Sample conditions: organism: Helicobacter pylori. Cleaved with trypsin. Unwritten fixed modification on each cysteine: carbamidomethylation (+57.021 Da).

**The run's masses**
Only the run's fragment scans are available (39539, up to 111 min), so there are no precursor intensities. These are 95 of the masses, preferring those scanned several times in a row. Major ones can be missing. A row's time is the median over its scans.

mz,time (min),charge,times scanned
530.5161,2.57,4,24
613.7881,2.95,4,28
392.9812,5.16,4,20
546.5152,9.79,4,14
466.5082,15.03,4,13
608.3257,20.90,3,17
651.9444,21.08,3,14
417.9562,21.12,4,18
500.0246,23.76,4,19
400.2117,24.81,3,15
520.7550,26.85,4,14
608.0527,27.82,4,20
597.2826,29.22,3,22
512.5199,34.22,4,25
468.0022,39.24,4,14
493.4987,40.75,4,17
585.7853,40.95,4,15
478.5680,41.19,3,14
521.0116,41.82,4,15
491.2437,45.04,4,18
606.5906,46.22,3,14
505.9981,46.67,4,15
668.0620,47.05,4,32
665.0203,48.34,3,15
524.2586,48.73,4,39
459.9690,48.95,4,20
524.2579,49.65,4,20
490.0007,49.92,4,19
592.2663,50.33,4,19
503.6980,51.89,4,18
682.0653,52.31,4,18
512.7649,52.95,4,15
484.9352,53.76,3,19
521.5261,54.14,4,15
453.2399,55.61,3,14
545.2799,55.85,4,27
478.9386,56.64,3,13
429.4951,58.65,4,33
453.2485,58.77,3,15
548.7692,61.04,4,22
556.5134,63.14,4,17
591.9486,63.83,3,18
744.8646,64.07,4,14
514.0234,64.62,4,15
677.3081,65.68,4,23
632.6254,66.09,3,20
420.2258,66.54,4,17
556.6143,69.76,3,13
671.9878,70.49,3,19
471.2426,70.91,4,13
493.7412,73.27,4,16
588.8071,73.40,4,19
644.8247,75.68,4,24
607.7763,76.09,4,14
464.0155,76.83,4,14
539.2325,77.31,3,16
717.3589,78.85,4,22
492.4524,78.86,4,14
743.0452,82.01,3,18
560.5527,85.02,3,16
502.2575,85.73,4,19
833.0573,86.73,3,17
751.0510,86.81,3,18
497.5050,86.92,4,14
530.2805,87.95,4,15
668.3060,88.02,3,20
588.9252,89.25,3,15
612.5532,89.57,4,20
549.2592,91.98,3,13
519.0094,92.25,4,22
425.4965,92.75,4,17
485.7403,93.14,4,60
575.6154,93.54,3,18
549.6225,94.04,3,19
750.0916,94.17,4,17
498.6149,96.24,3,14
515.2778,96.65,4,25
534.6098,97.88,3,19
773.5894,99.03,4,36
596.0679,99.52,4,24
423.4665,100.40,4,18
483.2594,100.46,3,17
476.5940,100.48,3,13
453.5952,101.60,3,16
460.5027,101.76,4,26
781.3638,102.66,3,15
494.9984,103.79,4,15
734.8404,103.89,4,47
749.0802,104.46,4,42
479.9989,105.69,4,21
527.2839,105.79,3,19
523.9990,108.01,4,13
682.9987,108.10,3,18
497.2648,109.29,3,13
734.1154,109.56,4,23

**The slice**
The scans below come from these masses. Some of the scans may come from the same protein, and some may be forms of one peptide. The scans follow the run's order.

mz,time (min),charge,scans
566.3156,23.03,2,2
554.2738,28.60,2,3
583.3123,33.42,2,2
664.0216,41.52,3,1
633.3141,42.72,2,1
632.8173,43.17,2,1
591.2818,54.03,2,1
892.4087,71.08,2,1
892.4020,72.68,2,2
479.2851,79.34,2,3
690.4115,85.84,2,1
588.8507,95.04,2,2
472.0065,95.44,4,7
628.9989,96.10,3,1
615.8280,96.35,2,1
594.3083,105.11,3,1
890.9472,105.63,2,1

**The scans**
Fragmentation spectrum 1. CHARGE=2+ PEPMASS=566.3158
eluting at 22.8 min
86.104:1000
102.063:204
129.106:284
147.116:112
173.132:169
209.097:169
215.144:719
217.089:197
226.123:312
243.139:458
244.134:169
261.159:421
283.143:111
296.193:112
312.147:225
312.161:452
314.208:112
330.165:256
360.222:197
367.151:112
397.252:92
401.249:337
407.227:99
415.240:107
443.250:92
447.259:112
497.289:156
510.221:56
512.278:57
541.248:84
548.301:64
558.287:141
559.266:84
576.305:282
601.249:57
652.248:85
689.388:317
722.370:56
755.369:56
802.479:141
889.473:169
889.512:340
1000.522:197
Peak annotations:
mz,ion
147.116,y1 +K
261.159,y2 +N
360.222,y3 +V
447.259,y4 +S
576.305,y5 +E
689.388,y6 +L
802.479,y7 +L
889.512,y8 +S
243.139,b2 +IE
330.165,b3 +S
443.250,b4 +L
129.106,y1-18
244.134,y2-17
558.287,y5-18
559.266,y5-17
1000.522,y9-18
312.161,b3-18
215.144,a2
314.208,internal-SLL
Possible peptides:
  IESLLESVNK 99%

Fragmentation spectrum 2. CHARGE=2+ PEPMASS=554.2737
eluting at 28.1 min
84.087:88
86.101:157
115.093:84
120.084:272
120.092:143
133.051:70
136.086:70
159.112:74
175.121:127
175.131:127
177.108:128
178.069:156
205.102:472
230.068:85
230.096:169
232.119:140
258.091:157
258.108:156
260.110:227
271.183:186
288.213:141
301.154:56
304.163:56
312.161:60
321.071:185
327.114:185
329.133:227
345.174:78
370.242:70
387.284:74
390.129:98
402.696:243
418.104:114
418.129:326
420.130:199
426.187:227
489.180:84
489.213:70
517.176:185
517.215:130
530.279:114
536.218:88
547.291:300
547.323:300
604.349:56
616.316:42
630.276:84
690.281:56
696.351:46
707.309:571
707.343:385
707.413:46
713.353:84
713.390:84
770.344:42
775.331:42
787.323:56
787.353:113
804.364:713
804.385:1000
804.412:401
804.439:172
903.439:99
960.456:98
Peak annotations:
mz,ion
175.121,y1 +R
288.213,y2 +L
387.284,y3 +V
547.291,y4 +C
707.343,y5 +C
804.385,y6 +P
402.696,y6^2
903.439,y7 +V
960.456,y8 +G
205.102,b2 +FG
304.163,b3 +V
271.183,y2-17
370.242,y3-17
530.279,y4-17
690.281,y5-17
787.353,y6-17
120.084,a1
177.108,a2
420.130,internal-CCV
630.276,internal-PCCVL
Possible peptides:
  FGVPCCVLR 99%

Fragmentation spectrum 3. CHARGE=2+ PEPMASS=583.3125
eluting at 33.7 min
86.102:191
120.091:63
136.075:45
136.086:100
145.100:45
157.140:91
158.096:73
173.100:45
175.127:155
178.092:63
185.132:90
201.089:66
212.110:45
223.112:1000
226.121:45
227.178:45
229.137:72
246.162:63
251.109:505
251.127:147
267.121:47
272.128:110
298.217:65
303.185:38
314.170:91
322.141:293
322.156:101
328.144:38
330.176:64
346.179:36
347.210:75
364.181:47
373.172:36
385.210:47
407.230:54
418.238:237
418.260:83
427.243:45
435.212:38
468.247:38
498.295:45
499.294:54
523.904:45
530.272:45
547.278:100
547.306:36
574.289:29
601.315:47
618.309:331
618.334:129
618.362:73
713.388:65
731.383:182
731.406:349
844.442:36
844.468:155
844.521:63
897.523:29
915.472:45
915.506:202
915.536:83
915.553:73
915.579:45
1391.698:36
Peak annotations:
mz,ion
246.162,y2 +AR
347.210,y3 +T
418.238,y4 +A
547.278,y5 +E
618.309,y6 +A
731.406,y7 +L
844.468,y8 +I
915.536,y9 +A
251.109,b2 +SY
322.141,b3 +A
435.212,b4 +I
158.096,y1-17
229.137,y2-17
330.176,y3-17
530.272,y5-17
713.388,y7-18
897.523,y9-18
601.315,b6-18
223.112,a2
407.230,a4
574.289,prec-18^2
185.132,internal-AI
201.089,internal-AE
227.178,internal-IL
272.128,internal-AEA
298.217,internal-AIL
314.170,internal-LAE
373.172,internal-AEAT
385.210,internal-LAEA
136.075,immonium Y
Possible peptides:
  SYAILAEATAR 99%

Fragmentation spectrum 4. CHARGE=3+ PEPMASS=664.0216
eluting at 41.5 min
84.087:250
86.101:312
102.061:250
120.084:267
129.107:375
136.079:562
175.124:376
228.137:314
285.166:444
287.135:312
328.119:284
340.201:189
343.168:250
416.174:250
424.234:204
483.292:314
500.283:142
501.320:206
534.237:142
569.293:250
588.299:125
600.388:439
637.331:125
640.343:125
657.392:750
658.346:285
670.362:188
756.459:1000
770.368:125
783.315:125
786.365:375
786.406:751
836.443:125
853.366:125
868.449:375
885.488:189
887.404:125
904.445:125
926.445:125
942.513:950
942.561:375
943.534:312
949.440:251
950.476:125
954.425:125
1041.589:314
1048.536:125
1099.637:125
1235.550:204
Peak annotations:
mz,ion
175.124,y1 +R
501.320,y4 +QVV
600.388,y5 +V
657.392,y6 +G
756.459,y7 +V
885.488,y8 +E
942.513,y9 +G
1041.589,y10 +V
500.283,b4
658.346,b6 +SA
786.406,b7 +Q
949.440,b8 +Y
1048.536,b9 +V
569.293,b5-18
640.343,b6-18
228.137,internal-VQ
287.135,internal-SAQ
343.168,internal-GEVG
416.174,internal-ESAQ
Possible peptides:
  KIEESAQYVGEVGVQVVR 99%

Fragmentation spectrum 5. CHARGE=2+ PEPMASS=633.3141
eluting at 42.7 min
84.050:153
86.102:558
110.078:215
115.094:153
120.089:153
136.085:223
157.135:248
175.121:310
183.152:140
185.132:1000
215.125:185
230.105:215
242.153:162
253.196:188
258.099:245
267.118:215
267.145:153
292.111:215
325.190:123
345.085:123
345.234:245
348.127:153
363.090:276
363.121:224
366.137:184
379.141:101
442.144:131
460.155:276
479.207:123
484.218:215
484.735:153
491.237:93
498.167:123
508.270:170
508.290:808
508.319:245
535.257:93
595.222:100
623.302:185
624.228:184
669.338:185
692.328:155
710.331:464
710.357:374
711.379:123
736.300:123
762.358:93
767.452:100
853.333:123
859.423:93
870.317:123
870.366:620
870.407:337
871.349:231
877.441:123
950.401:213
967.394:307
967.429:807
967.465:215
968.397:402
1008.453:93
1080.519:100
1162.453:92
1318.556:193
Peak annotations:
mz,ion
175.121,y1 +R
345.234,y3 +IG
508.290,y4 +Y
623.302,y5 +D
710.357,y6 +S
870.366,y7 +C
967.429,y8 +P
484.218,y8^2
1080.519,y9 +L
185.132,b2 +IA
692.328,y6-18
853.333,y7-17
950.401,y8-17
157.135,a2
366.137,internal-SDY
460.155,internal-PCSD
736.300,internal-PCSDYI
Possible peptides:
  IALPCSDYIGR with an M+1 precursor 99%

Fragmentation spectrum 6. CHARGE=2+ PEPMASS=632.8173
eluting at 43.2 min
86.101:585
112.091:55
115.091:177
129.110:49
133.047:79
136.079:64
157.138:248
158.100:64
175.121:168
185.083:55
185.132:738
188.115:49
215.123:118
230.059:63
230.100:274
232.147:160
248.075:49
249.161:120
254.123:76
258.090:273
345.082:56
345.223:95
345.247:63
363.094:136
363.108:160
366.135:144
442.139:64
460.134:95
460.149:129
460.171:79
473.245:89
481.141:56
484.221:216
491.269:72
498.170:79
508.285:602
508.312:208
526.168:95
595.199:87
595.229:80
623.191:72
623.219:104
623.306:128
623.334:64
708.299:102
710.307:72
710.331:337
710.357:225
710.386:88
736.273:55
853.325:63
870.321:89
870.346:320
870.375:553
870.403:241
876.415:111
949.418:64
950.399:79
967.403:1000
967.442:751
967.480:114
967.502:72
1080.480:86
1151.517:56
Peak annotations:
mz,ion
175.121,y1 +R
232.147,y2 +G
345.223,y3 +I
508.285,y4 +Y
623.306,y5 +D
710.357,y6 +S
870.375,y7 +C
967.442,y8 +P
484.221,y8^2
1080.480,y9 +L
1151.517,y10 +A
185.132,b2 +IA
491.269,y4-17
853.325,y7-17
949.418,y8-18
950.399,y8-17
157.138,a2
230.059,internal-CS-18
230.100,internal-PC-28
248.075,internal-CS
258.090,internal-PC
345.082,internal-CSD-18
363.094,internal-CSD
366.135,internal-SDY
460.149,internal-PCSD
526.168,internal-CSDY
623.219,internal-PCSDY
136.079,immonium Y
Possible peptides:
  IALPCSDYIGR 99%

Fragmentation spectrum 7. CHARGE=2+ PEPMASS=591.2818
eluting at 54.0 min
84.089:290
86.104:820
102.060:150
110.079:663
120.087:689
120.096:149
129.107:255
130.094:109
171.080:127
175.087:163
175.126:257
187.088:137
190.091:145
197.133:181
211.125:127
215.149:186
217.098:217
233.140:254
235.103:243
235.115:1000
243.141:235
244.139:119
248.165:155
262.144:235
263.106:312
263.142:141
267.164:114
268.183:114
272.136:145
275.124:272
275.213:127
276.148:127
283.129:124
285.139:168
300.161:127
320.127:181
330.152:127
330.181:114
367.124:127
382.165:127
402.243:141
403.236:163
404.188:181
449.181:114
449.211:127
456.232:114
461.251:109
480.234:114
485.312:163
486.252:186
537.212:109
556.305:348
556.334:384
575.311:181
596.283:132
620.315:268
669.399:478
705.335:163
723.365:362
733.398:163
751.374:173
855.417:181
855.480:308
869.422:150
Peak annotations:
mz,ion
402.243,y3 +LNR
620.315,y5 +AM(+15.99)
733.398,y6 +I
263.106,b2 +DF
320.127,b3 +G
449.181,b4 +E
272.136,y2-17
669.399,y6-64
855.480,y8-64
235.103,a2
Possible peptides:
  DFGEIAM(+15.99)LNR 90%

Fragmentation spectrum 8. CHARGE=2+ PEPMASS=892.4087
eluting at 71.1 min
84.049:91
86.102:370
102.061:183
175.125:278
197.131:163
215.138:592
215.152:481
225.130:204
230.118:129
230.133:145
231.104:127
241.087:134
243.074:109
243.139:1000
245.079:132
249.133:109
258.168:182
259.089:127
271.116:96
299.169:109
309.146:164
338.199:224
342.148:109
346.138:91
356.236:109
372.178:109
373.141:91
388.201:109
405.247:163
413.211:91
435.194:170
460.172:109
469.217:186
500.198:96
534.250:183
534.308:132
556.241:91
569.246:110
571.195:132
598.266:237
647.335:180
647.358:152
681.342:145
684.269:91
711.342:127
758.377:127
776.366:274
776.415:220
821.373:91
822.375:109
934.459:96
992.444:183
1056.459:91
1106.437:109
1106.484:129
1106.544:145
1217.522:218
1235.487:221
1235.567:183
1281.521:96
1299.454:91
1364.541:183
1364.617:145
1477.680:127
Peak annotations:
mz,ion
175.125,y1 +R
469.217,y3 +FM(+15.99)
598.266,y4 +E
711.342,y5 +I
1056.459,y8 +TDE
243.139,b2 +EL
647.358,y5-64
822.375,y6-18
1235.567,y10-64
1281.521,y10-18
1477.680,y12-64
225.130,b2-18
338.199,b3-18
215.138,a2
372.178,internal-LEE
460.172,internal-ENTD
Possible peptides:
  ELLEENTDEIEFM(+15.99)R 90%

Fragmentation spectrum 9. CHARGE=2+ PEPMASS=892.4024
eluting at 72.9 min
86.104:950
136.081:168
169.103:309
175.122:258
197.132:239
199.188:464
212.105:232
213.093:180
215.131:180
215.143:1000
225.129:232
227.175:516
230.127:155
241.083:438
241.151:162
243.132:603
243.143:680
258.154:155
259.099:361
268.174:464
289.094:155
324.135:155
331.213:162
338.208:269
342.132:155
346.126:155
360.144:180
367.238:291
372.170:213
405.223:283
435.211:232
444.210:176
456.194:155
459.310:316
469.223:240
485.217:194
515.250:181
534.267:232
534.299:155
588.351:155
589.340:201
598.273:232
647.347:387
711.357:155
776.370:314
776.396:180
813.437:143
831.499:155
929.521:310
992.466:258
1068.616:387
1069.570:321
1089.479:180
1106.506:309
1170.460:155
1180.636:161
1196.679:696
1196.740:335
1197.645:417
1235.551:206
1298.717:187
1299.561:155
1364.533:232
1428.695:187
The same precursor as scan 8, but 2 min later. The peaks in common include scan 8's b2, y1, y3, y4 and y5.
Peak annotations:
mz,ion
175.122,y1 +R
469.223,y3 +FM(+15.99)
598.273,y4 +E
711.357,y5 +I
1299.561,y10
243.132,b2 +EL
258.154,y2-64
405.223,y3-64
534.267,y4-64
776.396,y6-64
992.466,y8-64
1235.551,y10-64
225.129,b2-18
338.208,b3-18
215.143,a2
Possible peptides:
  ELLEENTDEIEFM(+15.99)R 90%

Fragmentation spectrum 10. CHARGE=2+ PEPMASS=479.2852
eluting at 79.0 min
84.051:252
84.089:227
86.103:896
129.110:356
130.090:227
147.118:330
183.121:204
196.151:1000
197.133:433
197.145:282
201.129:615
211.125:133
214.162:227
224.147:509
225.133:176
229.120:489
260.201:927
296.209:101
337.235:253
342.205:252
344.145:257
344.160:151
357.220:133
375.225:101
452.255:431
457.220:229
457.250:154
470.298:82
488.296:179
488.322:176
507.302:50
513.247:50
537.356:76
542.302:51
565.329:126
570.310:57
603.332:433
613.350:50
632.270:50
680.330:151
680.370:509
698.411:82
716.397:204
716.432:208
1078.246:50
Peak annotations:
mz,ion
147.118,y1 +K
260.201,y2 +I
375.225,y3 +D
488.296,y4 +L
603.332,y5 +D
716.432,y6 +L
130.090,y1-17
357.220,y3-18
470.298,y4-18
698.411,y6-18
224.147,b2-18
225.133,b2-17
337.235,b3-18
452.255,b4-18
565.329,b5-18
680.370,b6-18
214.162,a2
342.205,internal-LLD
344.145,internal-DLD
Possible peptides:
  QLLDLDIK 99%

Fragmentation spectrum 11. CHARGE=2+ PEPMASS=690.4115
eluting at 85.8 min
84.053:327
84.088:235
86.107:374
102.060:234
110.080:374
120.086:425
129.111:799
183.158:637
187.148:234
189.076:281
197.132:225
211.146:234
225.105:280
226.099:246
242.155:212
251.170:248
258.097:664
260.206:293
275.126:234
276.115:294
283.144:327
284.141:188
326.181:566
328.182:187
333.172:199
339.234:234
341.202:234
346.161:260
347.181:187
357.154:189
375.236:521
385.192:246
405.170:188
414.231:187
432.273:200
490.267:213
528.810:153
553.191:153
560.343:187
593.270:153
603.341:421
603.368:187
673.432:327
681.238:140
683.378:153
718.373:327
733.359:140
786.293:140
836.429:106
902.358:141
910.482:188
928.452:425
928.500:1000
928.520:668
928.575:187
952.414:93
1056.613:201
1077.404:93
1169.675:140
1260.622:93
Peak annotations:
mz,ion
375.236,y3 +LSR
490.267,y4 +D
603.341,y5 +L
718.373,y6 +D
928.500,y8 +PL
1056.613,y9 +K
528.810,y9^2
1169.675,y10 +L
211.146,b2 +IP
603.368,b11^2
910.482,y8-18
129.111,immonium R
Possible peptides:
  IPLKPLDLDLSR 99%

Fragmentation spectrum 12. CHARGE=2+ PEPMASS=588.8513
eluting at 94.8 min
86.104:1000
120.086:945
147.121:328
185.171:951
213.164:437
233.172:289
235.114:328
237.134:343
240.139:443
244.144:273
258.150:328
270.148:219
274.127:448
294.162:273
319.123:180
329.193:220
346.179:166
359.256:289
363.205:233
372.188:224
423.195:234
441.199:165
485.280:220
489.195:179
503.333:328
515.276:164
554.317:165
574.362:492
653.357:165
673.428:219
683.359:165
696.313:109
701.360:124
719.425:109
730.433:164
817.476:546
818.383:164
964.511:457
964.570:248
Peak annotations:
mz,ion
359.256,y3 +LVK
503.333,y5 +GS
574.362,y6 +A
673.428,y7 +V
730.433,y8 +G
817.476,y9 +S
964.570,y10 +F
213.164,b2 +VL
185.171,a2
240.139,internal-GSL-18
258.150,internal-GSL
Possible peptides:
  VLFSGVAGSLVK 99%

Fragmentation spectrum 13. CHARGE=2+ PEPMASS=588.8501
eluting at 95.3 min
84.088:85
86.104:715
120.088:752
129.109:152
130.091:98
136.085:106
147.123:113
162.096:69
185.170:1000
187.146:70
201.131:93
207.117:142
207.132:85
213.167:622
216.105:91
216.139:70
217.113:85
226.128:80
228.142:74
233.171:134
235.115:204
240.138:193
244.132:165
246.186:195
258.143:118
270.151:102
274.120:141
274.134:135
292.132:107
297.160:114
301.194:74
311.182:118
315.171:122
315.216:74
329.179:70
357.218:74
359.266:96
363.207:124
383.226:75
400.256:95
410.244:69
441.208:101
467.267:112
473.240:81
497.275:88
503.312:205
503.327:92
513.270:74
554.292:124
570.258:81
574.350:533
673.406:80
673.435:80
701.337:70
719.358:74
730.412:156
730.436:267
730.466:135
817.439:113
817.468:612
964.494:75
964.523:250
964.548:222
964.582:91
The same precursor as scan 12. The peaks in common include that scan's b2, y3, y6, y7, y8 and y9.
Peak annotations:
mz,ion
246.186,y2 +VK
359.266,y3 +L
503.312,y5 +GS
574.350,y6 +A
673.435,y7 +V
730.436,y8 +G
817.468,y9 +S
964.548,y10 +F
213.167,b2 +VL
130.091,y1-17
357.218,y8-17^2
185.170,a2
240.138,internal-GSL-18
244.132,internal-SGV
258.143,internal-GSL
274.120,internal-FSG-18
292.132,internal-FSG
315.171,internal-SGVA
329.179,internal-AGSL
Possible peptides:
  VLFSGVAGSLVK 99%

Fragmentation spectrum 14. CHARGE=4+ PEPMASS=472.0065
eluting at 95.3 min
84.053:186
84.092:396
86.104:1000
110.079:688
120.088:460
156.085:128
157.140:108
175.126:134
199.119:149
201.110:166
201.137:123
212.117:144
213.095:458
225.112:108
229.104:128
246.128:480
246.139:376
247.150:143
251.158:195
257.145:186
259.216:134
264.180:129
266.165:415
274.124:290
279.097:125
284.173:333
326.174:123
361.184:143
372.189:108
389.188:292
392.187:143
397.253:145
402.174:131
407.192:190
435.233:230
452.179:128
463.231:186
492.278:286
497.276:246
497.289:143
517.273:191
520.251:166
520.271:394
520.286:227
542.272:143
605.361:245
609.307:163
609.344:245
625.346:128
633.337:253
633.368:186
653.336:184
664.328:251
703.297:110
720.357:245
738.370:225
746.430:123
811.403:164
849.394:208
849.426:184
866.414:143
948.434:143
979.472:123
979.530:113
Peak annotations:
mz,ion
284.173,y2 +HK
397.253,y3 +I
609.344,y5 +PD
738.370,y6 +E
866.414,y7 +Q
979.530,y8 +L
407.192,b3 +KYD
520.271,b4 +L
633.368,b5 +I
746.430,b6 +L
720.357,y6-18
361.184,y6-17^2
849.426,y7-17
389.188,b3-18
264.180,a2
492.278,a4
605.361,a5
326.174,internal-PDI
392.187,internal-YDL
402.174,internal-CLQ
463.231,internal-PDIH
Possible peptides:
  KYDLILCLQEPDIHK 99%

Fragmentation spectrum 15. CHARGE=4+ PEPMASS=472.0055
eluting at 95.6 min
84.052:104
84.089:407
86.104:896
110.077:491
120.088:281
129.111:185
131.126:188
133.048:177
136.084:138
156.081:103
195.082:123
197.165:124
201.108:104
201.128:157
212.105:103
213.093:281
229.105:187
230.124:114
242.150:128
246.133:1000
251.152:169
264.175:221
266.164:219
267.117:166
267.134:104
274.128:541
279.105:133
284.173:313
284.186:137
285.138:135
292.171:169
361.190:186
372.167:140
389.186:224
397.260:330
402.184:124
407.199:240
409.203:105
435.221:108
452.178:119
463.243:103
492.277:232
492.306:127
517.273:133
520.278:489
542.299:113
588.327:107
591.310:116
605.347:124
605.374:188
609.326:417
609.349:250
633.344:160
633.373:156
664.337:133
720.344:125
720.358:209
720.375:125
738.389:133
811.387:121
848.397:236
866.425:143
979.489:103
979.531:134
The same precursor as scan 14 and at about the same time. Shared peaks include that scan's b3, b4, b5, y2, y3, y7 and y8.
Peak annotations:
mz,ion
284.173,y2 +HK
397.260,y3 +I
609.326,y5 +PD
738.389,y6 +E
866.425,y7 +Q
979.531,y8 +L
292.171,b2 +KY
407.199,b3 +D
520.278,b4 +L
633.373,b5 +I
266.164,y2-18
591.310,y5-18
720.375,y6-18
361.190,y6-17^2
389.186,b3-18
264.175,a2
605.374,a5
402.184,internal-CLQ
Possible peptides:
  KYDLILCLQEPDIHK 99%

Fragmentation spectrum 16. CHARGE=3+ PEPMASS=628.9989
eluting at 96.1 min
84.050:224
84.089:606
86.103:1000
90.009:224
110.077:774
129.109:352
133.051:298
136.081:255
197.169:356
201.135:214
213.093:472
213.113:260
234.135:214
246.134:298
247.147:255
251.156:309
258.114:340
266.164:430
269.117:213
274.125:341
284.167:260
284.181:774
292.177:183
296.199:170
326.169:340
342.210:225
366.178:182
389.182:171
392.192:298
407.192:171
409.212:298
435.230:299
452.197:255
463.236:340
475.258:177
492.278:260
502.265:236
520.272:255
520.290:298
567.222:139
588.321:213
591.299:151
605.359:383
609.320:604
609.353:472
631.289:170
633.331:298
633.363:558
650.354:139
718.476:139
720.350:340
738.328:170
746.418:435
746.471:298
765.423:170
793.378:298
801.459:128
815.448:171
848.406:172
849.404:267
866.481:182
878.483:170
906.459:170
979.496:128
The same neutral mass as scan 15, at another charge. Recurring here: scan 15's b2, b3, b4, b5, y2 and y5.
Peak annotations:
mz,ion
284.167,y2 +HK
609.320,y5 +PDI
979.496,y8 +LQE
292.177,b2 +KY
407.192,b3 +D
520.272,b4 +L
633.363,b5 +I
746.471,b6 +L
906.459,b7 +C
266.164,y2-18
591.299,y5-18
720.350,y6-18
848.406,y7-18
849.404,y7-17
389.182,b3-18
502.265,b4-18
492.278,a4
605.359,a5
878.483,a7
326.169,internal-PDI
366.178,internal-DIH
Possible peptides:
  KYDLILCLQEPDIHK 99%

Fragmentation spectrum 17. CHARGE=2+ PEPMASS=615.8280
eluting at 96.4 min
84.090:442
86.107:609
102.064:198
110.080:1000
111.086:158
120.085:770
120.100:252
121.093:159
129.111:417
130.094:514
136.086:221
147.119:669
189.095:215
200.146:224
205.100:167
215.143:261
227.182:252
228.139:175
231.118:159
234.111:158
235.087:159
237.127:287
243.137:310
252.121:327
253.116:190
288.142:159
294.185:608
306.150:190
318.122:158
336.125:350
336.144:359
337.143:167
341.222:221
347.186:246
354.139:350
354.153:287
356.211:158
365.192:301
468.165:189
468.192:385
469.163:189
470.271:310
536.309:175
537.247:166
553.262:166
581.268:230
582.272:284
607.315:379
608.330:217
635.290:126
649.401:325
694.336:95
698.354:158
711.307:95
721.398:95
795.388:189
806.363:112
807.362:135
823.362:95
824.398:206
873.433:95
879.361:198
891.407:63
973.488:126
Peak annotations:
mz,ion
294.185,y2 +FK
536.309,y4 +EI
649.401,y5 +L
354.139,b3 +SEH
468.192,b4 +N
581.268,b5 +I
694.336,b6 +L
823.362,b7 +E
336.125,b3-18
806.363,b7-17
582.272,b5 13C
807.362,b7-17 13C
Possible peptides:
  SEHNILEIFK with an M+1 precursor 99%

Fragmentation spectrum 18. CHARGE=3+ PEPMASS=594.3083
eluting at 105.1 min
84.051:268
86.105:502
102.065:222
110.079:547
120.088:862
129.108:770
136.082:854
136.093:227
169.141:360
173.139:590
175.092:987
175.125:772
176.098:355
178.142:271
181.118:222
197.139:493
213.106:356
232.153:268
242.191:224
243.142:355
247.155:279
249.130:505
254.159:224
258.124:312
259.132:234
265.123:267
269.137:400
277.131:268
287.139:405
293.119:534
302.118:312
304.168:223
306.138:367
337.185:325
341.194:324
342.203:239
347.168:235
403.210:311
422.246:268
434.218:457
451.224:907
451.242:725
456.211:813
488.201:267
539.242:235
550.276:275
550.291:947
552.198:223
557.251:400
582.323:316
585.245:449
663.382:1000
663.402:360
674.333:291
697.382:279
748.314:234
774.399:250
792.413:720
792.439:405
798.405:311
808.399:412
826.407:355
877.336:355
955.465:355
Peak annotations:
mz,ion
175.125,y1 +R
304.168,y2 +E
451.224,y3 +F
550.291,y4 +V
663.382,y5 +L
792.413,y6 +E
955.465,y7 +Y
242.191,b2 +KL
697.382,b7
826.407,b8 +E
287.139,y2-17
434.218,y3-17
774.399,y6-18
808.399,b8-18
342.203,internal-ELV
456.211,internal-PVGSD
585.245,internal-PVGSDE
Possible peptides:
  KLPVGSDEYELVFER 99%

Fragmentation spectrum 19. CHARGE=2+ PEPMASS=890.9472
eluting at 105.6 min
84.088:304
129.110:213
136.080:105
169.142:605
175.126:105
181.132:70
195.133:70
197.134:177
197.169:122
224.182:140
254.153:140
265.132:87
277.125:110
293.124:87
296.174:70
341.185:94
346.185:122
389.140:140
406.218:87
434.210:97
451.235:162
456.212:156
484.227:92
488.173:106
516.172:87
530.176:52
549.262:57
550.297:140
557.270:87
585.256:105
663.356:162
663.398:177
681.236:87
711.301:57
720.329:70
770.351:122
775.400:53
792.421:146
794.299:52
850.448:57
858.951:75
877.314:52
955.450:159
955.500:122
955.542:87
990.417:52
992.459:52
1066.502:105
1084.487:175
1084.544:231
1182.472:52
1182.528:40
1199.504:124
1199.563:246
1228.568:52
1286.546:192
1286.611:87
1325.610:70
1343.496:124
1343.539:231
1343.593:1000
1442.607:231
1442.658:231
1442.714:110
The same neutral mass as scan 18, at another charge. Recurring here: that scan's y1, y3, y4, y5 and y6.
Peak annotations:
mz,ion
175.126,y1 +R
451.235,y3 +FE
550.297,y4 +V
663.398,y5 +L
792.421,y6 +E
955.500,y7 +Y
1084.544,y8 +E
1199.563,y9 +D
1286.611,y10 +S
1343.593,y11 +G
1442.658,y12 +V
770.351,y13^2 +P
434.210,y3-17
775.400,y6-17
1066.502,y8-18
1182.528,y9-17
1325.610,y11-18
224.182,b2-18
254.153,internal-PVG
341.185,internal-PVGS
456.212,internal-PVGSD
585.256,internal-PVGSDE
Possible peptides:
  KLPVGSDEYELVFER 99%

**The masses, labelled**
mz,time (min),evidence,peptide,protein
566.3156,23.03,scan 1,IESLLESVNK,a variant or close relative of DNA polymerase III subunit delta (A0AB73RV18)
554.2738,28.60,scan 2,FGVPCCVLR,Aminodeoxyfutalosine nucleosidase (A0AAX0RL35)
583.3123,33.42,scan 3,SYAILAEATAR,rny
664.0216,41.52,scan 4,KIEESAQYVGEVGVQVVR,rny
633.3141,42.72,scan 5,IALPCSDYIGR with an M+1 precursor,rny
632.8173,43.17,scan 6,IALPCSDYIGR,rny
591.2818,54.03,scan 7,DFGEIAM(+15.99)LNR,speE
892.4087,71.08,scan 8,ELLEENTDEIEFM(+15.99)R,Competence protein (A0A024C9F8)
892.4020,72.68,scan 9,ELLEENTDEIEFM(+15.99)R,Competence protein (A0A024C9F8)
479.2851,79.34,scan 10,QLLDLDIK,speE
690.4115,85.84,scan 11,IPLKPLDLDLSR,DNA polymerase III subunit delta (A0AB73RV18)
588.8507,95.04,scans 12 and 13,VLFSGVAGSLVK,Aminodeoxyfutalosine nucleosidase (A0AAX0RL35)
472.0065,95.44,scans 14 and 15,KYDLILCLQEPDIHK,speE
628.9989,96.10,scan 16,KYDLILCLQEPDIHK,speE
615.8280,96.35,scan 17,SEHNILEIFK with an M+1 precursor,speE
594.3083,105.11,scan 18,KLPVGSDEYELVFER,Competence protein (A0A024C9F8)
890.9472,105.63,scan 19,KLPVGSDEYELVFER,Competence protein (A0A024C9F8)

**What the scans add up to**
- Scans 1 and 11: 2 peptides of DNA polymerase III subunit delta (BB451_07730, A0AB73RV18) or of its close relatives.
- Scans 2, 12 and 13: 2 peptides of Aminodeoxyfutalosine nucleosidase (BB432_01310, A0AAX0RL35). These scans cover residues 74-85 and 187-195 of its 231 residues.
- Scans 3, 4, 5 and 6: 3 peptides of Ribonuclease Y (rny, O25455). These scans cover residues 196-206, 220-230 and 500-517 of its 529 residues.
- Scans 7, 10, 14, 15, 16 and 17: 4 peptides of Polyamine aminopropyltransferase (speE, Q9ZL11). These scans cover residues 26-35, 38-47 and 131-153 of its 262 residues.
- Scans 8, 9, 18 and 19: 2 peptides of Competence protein (AA973_05590, A0A024C9F8). These scans cover residues 58-71 and 157-171 of its 183 residues.